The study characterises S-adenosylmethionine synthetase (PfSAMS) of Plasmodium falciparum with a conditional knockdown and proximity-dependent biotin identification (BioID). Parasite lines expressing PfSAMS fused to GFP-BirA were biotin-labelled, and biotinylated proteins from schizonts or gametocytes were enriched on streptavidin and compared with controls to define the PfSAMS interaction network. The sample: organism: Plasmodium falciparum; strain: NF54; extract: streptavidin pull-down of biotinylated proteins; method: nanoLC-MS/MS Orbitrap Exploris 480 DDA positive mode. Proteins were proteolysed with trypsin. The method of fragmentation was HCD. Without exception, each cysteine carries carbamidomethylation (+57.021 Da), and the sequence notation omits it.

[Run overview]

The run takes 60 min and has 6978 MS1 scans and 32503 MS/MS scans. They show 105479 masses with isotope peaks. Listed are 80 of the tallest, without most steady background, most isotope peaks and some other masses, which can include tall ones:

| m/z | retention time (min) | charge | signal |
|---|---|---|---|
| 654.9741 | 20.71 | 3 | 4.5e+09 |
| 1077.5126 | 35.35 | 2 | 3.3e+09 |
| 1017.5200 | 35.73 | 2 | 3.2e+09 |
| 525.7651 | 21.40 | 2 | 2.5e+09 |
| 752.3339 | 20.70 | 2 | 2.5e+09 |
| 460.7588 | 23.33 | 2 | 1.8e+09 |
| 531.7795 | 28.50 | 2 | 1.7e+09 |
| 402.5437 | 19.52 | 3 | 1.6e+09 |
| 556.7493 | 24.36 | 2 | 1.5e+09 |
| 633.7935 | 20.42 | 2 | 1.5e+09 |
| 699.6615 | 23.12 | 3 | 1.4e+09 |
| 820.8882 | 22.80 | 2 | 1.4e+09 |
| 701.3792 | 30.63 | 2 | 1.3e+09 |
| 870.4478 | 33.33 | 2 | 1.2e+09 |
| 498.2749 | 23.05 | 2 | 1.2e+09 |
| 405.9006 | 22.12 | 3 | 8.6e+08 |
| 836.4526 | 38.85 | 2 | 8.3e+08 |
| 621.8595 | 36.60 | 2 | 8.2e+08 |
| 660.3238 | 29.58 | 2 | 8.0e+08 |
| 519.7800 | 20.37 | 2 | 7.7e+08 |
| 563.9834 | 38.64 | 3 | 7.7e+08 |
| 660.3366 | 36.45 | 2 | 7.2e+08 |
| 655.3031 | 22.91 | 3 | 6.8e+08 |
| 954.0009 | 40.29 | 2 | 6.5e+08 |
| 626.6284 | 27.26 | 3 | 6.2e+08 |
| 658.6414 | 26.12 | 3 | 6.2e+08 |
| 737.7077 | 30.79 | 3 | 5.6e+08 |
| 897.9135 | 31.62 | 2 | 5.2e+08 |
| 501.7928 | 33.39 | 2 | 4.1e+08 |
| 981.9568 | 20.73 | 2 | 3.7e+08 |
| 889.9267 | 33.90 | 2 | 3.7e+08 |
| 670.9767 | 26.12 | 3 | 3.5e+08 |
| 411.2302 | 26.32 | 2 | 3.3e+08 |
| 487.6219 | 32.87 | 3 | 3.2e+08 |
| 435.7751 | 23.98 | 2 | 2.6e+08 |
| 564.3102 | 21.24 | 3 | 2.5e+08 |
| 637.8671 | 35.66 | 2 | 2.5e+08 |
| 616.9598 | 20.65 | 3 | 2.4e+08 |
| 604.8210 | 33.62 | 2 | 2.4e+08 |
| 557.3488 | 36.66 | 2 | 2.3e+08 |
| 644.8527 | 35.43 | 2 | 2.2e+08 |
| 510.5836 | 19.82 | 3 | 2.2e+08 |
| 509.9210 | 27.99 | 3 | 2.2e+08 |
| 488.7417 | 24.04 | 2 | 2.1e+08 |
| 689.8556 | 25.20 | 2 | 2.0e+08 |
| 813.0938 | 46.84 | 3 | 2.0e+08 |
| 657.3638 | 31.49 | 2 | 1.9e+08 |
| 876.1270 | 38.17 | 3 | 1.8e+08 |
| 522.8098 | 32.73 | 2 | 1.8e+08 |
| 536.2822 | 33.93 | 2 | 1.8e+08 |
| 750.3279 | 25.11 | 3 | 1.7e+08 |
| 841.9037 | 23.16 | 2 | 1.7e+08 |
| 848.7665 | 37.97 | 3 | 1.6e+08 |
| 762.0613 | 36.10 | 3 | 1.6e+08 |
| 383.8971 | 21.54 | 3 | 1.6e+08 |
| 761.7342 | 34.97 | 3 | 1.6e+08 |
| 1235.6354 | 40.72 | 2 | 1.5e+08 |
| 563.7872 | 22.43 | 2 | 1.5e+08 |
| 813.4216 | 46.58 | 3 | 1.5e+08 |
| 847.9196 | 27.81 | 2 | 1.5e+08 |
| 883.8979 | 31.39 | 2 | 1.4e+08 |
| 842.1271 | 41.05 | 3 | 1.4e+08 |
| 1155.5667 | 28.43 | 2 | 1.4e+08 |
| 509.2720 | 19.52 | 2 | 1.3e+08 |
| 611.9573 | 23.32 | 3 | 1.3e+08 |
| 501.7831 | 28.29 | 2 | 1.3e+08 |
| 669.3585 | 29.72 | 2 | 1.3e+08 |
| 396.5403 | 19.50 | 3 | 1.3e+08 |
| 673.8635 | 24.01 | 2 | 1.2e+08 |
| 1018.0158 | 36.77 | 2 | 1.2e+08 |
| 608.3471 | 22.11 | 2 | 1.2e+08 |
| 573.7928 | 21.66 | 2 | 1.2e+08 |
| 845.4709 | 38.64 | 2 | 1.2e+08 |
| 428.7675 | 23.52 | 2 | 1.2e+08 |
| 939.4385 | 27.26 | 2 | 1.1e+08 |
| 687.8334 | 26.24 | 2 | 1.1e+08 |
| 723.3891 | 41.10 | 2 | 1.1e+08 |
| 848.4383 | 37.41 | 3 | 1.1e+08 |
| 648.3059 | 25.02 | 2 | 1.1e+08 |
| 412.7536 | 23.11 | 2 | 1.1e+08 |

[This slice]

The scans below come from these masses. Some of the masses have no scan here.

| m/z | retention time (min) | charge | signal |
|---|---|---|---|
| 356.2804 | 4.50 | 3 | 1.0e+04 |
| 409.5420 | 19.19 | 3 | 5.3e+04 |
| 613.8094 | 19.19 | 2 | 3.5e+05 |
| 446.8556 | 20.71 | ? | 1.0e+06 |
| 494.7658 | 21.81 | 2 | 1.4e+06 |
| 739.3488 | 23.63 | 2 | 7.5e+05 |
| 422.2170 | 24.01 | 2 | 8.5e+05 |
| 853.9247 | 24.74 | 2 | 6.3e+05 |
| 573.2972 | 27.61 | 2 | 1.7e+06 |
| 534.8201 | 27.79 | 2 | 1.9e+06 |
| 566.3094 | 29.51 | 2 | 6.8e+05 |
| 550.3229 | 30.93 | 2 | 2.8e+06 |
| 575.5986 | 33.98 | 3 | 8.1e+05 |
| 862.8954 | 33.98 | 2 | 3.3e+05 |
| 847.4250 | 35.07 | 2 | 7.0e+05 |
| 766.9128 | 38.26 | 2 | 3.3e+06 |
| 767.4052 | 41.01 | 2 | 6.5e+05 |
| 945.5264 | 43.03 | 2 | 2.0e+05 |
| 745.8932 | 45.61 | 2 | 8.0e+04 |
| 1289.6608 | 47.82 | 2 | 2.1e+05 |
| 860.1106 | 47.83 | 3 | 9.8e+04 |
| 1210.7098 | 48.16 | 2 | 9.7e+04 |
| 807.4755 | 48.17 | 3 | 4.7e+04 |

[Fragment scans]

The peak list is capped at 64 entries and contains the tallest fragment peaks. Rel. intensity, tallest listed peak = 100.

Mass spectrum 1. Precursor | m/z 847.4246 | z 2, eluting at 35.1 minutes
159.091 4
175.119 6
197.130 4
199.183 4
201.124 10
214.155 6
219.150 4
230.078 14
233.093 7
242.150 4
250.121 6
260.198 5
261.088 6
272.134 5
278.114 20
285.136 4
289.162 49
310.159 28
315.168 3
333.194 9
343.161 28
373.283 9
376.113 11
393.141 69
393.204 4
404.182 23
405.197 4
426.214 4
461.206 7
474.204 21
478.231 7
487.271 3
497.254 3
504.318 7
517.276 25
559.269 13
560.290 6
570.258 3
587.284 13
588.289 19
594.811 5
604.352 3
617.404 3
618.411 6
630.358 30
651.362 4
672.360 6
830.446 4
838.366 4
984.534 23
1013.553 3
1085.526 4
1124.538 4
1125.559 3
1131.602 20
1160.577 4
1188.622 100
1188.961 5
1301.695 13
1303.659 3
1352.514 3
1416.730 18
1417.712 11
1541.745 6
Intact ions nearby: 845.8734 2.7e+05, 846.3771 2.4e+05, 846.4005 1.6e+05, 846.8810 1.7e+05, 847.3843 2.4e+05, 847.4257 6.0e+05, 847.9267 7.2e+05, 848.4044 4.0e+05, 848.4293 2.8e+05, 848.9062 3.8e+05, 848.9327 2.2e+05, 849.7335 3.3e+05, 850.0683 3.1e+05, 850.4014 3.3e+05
Peak identities: y1 175.12; int(ND) 230.08; a2 250.12; b2-NH3 261.09; y2-NH3 272.13; b2 278.11; y2 289.16; int(NDI) 343.16; b3-NH3 376.11; b3 393.14; y4 517.28; int(GFK(bio)) 559.27; y8++ 594.81; y5 630.36; y9++ 651.36; y6 984.53; y7 1131.60; y8 1188.62; y9 1301.70; y10 1416.73
Call: YNDIGFK(bio)IIDNR
P(correct): 0.90
Other candidates: n/a

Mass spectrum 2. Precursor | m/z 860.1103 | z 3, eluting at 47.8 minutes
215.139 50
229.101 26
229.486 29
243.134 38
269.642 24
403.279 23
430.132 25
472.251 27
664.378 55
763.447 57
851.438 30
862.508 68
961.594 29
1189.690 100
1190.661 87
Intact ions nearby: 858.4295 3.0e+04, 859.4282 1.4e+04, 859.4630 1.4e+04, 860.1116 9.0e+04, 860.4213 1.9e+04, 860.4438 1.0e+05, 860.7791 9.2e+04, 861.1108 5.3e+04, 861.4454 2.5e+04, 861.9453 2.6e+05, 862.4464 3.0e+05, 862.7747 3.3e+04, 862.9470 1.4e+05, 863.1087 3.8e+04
Peak identities: a2 215.14; int(PM) 229.10; b2 243.13; y6 664.38; y7 763.45; y8 862.51; y9 961.59; y11 1189.69
Call: EIVEACTIIECAPMVVVGIVGYR
P(correct): 0.90
Other candidates: n/a

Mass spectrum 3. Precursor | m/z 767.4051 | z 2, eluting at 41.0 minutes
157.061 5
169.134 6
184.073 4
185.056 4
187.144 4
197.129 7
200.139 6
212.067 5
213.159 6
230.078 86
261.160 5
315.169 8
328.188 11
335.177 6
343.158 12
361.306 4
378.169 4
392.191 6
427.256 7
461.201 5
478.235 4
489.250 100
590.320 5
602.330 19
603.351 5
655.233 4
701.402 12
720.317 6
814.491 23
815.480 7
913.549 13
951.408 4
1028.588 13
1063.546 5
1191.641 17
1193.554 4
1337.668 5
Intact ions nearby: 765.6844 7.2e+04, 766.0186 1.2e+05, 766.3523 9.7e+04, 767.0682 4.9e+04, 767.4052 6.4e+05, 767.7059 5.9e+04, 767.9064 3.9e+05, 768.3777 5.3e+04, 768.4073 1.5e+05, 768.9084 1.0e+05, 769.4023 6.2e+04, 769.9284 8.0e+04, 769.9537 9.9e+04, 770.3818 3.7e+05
Peak identities: b2-H2O 212.07; int(VL) 213.16; b2 230.08; a3 315.17; int(DVL) 328.19; y3 335.18; b3 343.16; y4 392.19; int(DVLV) 427.26; y5 489.25; y6 602.33; y7 701.40; b6 720.32; y8 814.49; y9 913.55; y10 1028.59; y11 1191.64
Call: NN(deam)IYDVLVIPGGMK
P(correct): 0.50
Other candidates: N(deam)NIYDVLVIPGGMK (0.45)

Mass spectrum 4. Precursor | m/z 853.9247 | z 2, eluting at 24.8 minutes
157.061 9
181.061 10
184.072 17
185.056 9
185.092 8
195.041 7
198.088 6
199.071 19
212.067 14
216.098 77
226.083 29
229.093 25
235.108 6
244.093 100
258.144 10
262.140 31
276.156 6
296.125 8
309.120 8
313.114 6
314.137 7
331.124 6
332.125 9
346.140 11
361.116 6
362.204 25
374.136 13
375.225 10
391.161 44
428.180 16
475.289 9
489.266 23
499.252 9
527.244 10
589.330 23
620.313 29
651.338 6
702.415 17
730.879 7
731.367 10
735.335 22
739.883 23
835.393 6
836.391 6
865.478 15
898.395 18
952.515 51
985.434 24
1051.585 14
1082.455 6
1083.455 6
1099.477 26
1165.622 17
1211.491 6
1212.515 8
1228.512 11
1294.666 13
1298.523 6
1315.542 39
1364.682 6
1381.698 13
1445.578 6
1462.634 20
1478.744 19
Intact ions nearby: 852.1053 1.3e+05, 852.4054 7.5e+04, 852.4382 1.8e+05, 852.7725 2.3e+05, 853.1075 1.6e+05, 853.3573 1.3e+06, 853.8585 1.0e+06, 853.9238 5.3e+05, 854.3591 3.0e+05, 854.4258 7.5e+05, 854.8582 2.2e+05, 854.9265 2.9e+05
Peak identities: b2-NH3 212.07; b2 229.09; y2-NH3 258.14; int(PSE-H2O) 296.13; b3-NH3 309.12; int(SEN-H2O) 313.11; int(PSE) 314.14; int(SEN) 331.12; y3 362.20; int(NPSE) 428.18; y4 475.29; int(PSENV) 527.24; y5 589.33; y6 702.42; y13-H2O++ 730.88; y13-NH3++ 731.37; y13++ 739.88; y7 865.48; y8 952.52; y9 1051.59; y10 1165.62; y11 1294.67; y12-NH3 1364.68; y12 1381.70; y13 1478.74
Call: NNPSENVSYINISQK
P(correct): 0.99
Other candidates: n/a
Another precursor seems to contribute: NEFSENSYDMNIDK, charge 2, m/z 853.36; its peaks: b2 244.09; y2 262.14; y3 375.23; b3 391.16; y4 489.27; y6 735.34; y7 898.40; y8 985.43; y9 1099.48; y10 1228.51; y11 1315.54

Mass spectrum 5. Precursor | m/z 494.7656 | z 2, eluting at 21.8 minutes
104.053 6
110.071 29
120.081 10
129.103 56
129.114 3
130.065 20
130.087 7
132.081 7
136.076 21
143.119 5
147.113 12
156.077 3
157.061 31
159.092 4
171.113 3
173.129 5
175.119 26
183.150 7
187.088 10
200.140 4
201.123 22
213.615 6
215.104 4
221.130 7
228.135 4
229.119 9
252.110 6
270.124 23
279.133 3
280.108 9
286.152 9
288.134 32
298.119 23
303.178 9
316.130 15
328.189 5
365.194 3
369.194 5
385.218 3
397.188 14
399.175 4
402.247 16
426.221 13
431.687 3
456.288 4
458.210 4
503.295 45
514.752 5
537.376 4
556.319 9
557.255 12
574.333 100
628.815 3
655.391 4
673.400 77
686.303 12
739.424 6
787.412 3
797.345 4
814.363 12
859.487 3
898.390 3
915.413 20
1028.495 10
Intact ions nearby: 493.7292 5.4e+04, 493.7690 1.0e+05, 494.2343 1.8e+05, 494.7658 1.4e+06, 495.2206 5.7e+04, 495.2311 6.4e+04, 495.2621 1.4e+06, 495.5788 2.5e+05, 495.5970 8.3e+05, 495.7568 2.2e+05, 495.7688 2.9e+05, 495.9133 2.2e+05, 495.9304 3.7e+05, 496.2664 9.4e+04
Peak identities: immonium R 129.11; int(VA-CO) 143.12; immonium W 159.09; int(VA) 171.11; int(TV-CO) 173.13; y1 175.12; int(VQ-CO) 200.14; int(TV) 201.12; int(VQ) 228.14; y2-NH3 286.15; a2 288.13; b2-H2O 298.12; y2 303.18; b2 316.13; y3-NH3 385.22; b3-H2O 397.19; y3 402.25; y4 503.30; y5-H2O 556.32; y5 574.33; y6-H2O 655.39; y6 673.40; y7 859.49
Call: EWVATVQR
P(correct): 0.99
Other candidates: n/a
Another precursor seems to contribute: KVDILTQEMHNR, charge 3, m/z 495.26; its peaks: y3 426.22; y5 686.30; y6 814.36; y7 915.41; y8 1028.50

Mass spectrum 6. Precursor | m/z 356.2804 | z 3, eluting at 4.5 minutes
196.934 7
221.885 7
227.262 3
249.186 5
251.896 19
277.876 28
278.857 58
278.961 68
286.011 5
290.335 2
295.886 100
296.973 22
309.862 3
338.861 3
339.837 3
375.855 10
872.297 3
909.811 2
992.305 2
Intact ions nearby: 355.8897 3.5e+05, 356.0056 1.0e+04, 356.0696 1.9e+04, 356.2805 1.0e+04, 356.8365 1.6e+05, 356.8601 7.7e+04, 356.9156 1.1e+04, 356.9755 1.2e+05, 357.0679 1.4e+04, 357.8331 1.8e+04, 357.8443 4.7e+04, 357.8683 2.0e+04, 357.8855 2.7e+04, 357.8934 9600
Peak identities: no ion series assigned
Call: not identified

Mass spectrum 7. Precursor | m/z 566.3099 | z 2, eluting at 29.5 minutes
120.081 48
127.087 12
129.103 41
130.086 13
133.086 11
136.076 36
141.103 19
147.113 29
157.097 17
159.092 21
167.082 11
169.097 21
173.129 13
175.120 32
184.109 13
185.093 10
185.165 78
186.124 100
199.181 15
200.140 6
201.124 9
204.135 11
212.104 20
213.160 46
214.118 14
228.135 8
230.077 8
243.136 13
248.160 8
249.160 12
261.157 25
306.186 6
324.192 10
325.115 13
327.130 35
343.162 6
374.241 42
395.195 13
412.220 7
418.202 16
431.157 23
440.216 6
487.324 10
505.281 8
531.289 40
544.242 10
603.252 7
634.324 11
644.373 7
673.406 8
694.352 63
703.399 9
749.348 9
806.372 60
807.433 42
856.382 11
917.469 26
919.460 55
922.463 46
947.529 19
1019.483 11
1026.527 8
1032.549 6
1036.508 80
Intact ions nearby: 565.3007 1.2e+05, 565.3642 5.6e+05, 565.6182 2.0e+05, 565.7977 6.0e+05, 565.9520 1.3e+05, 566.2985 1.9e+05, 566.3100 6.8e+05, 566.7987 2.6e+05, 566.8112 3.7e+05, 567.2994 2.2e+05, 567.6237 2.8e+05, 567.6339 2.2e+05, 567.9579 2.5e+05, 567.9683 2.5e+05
Peak identities: y1-H2O 129.10; y1-NH3 130.09; y1 147.11; a2 185.17; y2-H2O 186.12; y2 204.14; b2 213.16; int(GLG) 228.14; y4 374.24; y5 505.28; y6 634.32; y7 749.35; y8 806.37; y9 919.46; y10 1032.55
Call: VLIGDEMGLGK
P(correct): 0.99
Other candidates: n/a

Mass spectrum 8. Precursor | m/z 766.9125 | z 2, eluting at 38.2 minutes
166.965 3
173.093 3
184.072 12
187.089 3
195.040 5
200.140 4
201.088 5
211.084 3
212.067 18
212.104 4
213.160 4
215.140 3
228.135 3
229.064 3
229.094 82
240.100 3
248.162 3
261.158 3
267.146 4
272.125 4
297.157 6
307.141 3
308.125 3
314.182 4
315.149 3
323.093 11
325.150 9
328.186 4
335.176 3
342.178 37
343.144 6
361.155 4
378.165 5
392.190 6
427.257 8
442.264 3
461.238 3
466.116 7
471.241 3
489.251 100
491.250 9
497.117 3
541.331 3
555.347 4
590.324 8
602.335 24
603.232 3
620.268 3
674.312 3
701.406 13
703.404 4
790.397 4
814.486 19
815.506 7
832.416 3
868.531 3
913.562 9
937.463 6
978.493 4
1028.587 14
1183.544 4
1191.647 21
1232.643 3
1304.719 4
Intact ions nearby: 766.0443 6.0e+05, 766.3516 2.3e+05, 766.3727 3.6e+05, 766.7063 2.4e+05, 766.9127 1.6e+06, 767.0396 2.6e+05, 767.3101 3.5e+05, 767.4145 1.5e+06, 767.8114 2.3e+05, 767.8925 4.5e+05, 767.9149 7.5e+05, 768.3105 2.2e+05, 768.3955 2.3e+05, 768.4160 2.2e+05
Peak identities: int(NI-CO) 200.14; b2-H2O 211.08; b2-NH3 212.07; int(PGG) 212.10; int(VL) 213.16; int(NI) 228.14; b2 229.09; a3 314.18; b3-NH3 325.15; int(DVL) 328.19; y3 335.18; b3 342.18; int(PGGM) 343.14; int(YDV) 378.17; int(DVLV) 427.26; y5 489.25; int(IYDV) 491.25; y6 602.34; b5 620.27; y7 701.41; y8 814.49; b7 832.42; y9 913.56; y10 1028.59; y11 1191.65; y12 1304.72
Call: NNIYDVLVIPGGMK
P(correct): 0.99
Other candidates: n/a

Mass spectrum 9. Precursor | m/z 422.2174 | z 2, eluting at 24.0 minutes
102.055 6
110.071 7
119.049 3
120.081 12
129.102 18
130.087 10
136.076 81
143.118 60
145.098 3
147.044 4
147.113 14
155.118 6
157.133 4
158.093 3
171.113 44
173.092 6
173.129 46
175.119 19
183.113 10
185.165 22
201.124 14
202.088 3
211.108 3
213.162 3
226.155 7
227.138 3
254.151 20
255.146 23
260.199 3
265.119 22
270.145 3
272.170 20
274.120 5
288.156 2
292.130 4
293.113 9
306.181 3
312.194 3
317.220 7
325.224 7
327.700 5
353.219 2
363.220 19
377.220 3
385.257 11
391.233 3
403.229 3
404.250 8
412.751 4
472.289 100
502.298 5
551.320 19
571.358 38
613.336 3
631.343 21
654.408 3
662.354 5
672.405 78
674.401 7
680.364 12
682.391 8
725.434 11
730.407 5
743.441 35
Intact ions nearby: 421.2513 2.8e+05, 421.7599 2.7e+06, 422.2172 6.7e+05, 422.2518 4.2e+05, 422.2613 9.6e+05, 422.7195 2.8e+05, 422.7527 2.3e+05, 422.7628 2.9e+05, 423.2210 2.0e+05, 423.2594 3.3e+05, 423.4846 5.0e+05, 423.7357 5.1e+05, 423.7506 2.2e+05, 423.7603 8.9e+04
Peak identities: immonium E 102.06; immonium F 120.08; y1-H2O 129.10; y1-NH3 130.09; immonium Y 136.08; y1 147.11; y2 260.20; a2 265.12; int(FSG-H2O) 274.12; int(FSG) 292.13; b2 293.11; y3 317.22; y4 404.25; y5 551.32; y6-H2O 662.35; y6 680.36
Call: YEFSGLK
P(correct): 0.99
Other candidates: n/a
Another precursor seems to contribute: LVEVLDR, charge 2, m/z 422.25; its peaks: y1 175.12; b2 213.16; y3 403.23; y4 502.30; y5 631.34; y6 730.41

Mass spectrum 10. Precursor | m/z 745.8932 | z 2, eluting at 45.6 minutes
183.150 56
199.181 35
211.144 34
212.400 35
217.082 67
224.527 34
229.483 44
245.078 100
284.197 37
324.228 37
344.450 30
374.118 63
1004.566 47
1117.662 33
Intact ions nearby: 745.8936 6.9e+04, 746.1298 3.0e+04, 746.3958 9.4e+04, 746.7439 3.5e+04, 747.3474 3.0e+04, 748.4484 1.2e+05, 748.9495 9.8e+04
Peak identities: a2 217.08; b2 245.08; b3 374.12; y8 1004.57; y9 1117.66
Call: DEEINEILQFLK
P(correct): 0.90
Other candidates: n/a

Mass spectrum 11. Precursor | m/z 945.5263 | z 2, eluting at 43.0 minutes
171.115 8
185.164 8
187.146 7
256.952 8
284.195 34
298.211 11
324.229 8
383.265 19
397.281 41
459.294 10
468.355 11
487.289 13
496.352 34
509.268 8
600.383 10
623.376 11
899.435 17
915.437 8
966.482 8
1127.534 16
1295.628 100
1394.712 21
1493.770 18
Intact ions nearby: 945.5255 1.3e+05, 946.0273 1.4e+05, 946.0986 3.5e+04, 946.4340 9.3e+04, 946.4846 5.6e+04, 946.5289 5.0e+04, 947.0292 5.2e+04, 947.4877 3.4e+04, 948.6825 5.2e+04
Peak identities: b2 171.12; b3 284.20; int(ALL) 298.21; b4 397.28; a5 468.36; b5 496.35; y5 509.27; y9 899.44; y11 1127.53; y13 1295.63; y14 1394.71; y15 1493.77
Call: VALLVVPAEVGGFEGAFSK
P(correct): 0.90
Other candidates: n/a

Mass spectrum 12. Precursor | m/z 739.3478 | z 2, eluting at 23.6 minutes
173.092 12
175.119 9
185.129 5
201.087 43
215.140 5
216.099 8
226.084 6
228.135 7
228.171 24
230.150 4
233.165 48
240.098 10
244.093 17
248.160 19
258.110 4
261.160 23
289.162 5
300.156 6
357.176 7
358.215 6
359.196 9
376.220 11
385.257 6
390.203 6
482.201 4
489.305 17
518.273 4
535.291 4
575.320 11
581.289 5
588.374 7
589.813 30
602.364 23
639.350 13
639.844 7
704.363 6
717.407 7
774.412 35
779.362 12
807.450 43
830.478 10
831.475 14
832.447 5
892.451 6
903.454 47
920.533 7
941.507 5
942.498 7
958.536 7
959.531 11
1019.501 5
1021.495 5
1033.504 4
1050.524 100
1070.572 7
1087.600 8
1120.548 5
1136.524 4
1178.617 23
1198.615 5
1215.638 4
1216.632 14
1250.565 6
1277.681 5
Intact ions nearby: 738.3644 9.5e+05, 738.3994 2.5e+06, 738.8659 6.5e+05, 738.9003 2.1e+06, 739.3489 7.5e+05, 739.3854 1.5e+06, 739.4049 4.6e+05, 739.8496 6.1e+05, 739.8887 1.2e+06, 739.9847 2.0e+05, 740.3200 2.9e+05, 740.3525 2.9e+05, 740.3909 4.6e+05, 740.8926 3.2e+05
Peak identities: b2 228.14; y6 779.36; y7 892.45; y8 1021.50; y9 1136.52; y10 1250.57
Call: INNDEICTELEK
P(correct): 0.90
Other candidates: n/a
Another precursor seems to contribute: AEVKFEGDTLVNR, charge 2, m/z 739.39; its peaks: y1 175.12; b2 201.09; y2 289.16; b3 300.16; b5 575.32; y5 602.36; b6 704.36; y7 774.41; y8 903.45; y9 1050.52; y10 1178.62

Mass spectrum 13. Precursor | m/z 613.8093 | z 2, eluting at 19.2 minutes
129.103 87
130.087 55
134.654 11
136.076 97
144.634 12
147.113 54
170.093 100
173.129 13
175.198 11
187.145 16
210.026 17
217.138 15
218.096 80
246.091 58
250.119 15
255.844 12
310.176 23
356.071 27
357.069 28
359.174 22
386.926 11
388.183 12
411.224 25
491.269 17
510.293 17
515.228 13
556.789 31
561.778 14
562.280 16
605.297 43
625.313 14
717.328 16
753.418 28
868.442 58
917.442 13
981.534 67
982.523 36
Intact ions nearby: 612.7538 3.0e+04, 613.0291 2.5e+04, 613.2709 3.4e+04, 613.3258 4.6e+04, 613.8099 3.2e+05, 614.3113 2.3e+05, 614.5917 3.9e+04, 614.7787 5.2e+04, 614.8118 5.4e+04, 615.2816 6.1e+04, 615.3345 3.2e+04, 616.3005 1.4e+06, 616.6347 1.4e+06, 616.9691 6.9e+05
Peak identities: y1-H2O 129.10; y1-NH3 130.09; immonium Y 136.08; y1 147.11; a2 218.10; b2 246.09; y2 310.18; b3 359.17; y3 411.22; y8++ 491.27; y4 510.29; y9++ 556.79; precursor-NH3++ 605.30; y5 625.31; b6 717.33; y6 753.42; y7 868.44; b8 917.44; y8 981.53
Call: NMIDKDVTYK
P(correct): 0.99
Other candidates: n/a

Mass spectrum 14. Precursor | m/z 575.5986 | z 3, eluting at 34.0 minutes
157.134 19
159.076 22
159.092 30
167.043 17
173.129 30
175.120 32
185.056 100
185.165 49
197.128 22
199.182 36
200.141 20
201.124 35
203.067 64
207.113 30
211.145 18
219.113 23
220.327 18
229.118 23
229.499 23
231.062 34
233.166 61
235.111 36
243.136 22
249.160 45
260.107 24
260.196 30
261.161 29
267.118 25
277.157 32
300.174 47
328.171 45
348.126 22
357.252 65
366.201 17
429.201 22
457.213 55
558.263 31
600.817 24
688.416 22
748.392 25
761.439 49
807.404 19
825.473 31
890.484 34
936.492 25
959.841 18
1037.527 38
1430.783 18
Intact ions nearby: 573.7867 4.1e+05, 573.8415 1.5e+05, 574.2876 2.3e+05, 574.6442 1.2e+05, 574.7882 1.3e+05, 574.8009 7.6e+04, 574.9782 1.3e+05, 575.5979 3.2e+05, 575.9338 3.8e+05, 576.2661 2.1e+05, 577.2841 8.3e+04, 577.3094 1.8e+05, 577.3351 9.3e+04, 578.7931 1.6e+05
Peak identities: a2 203.07; b2 231.06; y2 260.20; y3 357.25; y10++ 600.82; y6 688.42; y7 825.47
Call: DDYMNNFHMSIPIK
P(correct): 0.90
Other candidates: n/a

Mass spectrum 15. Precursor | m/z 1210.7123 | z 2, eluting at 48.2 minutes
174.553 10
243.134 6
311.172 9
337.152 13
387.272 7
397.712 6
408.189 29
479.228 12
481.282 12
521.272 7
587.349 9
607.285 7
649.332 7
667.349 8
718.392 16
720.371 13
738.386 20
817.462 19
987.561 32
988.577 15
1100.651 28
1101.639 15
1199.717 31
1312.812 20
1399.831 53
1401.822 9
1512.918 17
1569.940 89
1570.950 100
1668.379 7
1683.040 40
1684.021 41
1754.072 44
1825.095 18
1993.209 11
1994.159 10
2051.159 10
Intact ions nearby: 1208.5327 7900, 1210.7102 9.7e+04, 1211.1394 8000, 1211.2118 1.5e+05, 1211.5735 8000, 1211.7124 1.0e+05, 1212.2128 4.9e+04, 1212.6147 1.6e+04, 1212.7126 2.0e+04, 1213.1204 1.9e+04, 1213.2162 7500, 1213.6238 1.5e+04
Peak identities: b2 243.13; int(PAAA) 311.17; y3 387.27; y5 587.35; b7-H2O 649.33; b7 667.35; y6 718.39; b8-H2O 720.37; b8 738.39; y7 817.46; y9 987.56; y20-NH3++ 988.58; y10 1100.65; y11 1199.72; y12 1312.81; y13 1399.83; y14 1512.92; y15 1569.94; y15 iso1 1570.95; y16 1683.04; y17 1754.07; y18 1825.10; y20 1993.21
Call: LEQGPAAAIGLSLVIGIVMAEVLR
P(correct): 0.90
Other candidates: n/a

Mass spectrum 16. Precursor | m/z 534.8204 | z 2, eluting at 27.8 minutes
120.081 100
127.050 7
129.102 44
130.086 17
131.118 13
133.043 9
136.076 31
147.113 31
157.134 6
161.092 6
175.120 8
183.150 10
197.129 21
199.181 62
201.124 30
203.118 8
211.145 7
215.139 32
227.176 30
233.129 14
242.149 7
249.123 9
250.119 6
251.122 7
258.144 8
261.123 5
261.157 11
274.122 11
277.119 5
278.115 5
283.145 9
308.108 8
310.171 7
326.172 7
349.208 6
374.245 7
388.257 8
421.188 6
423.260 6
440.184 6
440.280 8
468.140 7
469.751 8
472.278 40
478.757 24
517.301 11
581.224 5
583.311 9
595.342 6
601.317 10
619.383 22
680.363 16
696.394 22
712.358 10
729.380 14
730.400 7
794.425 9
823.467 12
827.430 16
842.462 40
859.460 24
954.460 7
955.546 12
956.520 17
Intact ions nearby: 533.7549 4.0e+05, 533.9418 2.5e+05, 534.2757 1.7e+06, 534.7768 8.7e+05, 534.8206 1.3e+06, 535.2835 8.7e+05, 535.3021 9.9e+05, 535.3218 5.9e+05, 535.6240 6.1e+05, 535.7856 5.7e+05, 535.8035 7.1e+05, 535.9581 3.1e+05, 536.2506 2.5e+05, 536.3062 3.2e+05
Peak identities: y1-H2O 129.10; y1-NH3 130.09; y1 147.11; a2 199.18; b2 227.18; int(PLD) 326.17; y4 472.28; y5-H2O 583.31; y5 601.32; y6-NH3 712.36; y6 729.38; y7 842.46; y8 955.55
Call: ILLQEPLDK
P(correct): 0.99
Other candidates: n/a

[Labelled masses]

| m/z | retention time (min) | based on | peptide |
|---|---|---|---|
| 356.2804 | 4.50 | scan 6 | unassigned |
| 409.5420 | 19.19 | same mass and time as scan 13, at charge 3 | NMIDKDVTYK |
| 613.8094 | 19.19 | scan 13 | NMIDKDVTYK |
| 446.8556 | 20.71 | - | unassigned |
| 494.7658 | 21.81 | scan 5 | EWVATVQR |
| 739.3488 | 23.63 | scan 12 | INNDEICTELEK |
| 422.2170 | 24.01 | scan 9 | YEFSGLK |
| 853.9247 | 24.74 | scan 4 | NNPSENVSYINISQK |
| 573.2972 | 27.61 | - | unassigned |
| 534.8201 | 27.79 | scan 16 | ILLQEPLDK |
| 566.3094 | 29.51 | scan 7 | VLIGDEMGLGK |
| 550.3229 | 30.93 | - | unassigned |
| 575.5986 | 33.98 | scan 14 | DDYMNNFHMSIPIK |
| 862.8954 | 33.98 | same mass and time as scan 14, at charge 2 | DDYMNNFHMSIPIK |
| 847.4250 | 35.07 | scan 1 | YNDIGFK(bio)IIDNR |
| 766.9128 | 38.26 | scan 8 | NNIYDVLVIPGGMK |
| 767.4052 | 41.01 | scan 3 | NN(deam)IYDVLVIPGGMK (site uncertain) |
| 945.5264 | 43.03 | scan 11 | VALLVVPAEVGGFEGAFSK |
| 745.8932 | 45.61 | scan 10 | DEEINEILQFLK |
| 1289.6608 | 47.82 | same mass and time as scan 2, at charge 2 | EIVEACTIIECAPMVVVGIVGYR |
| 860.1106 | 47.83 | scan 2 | EIVEACTIIECAPMVVVGIVGYR |
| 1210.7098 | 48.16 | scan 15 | LEQGPAAAIGLSLVIGIVMAEVLR |
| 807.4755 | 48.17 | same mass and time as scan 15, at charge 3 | LEQGPAAAIGLSLVIGIVMAEVLR |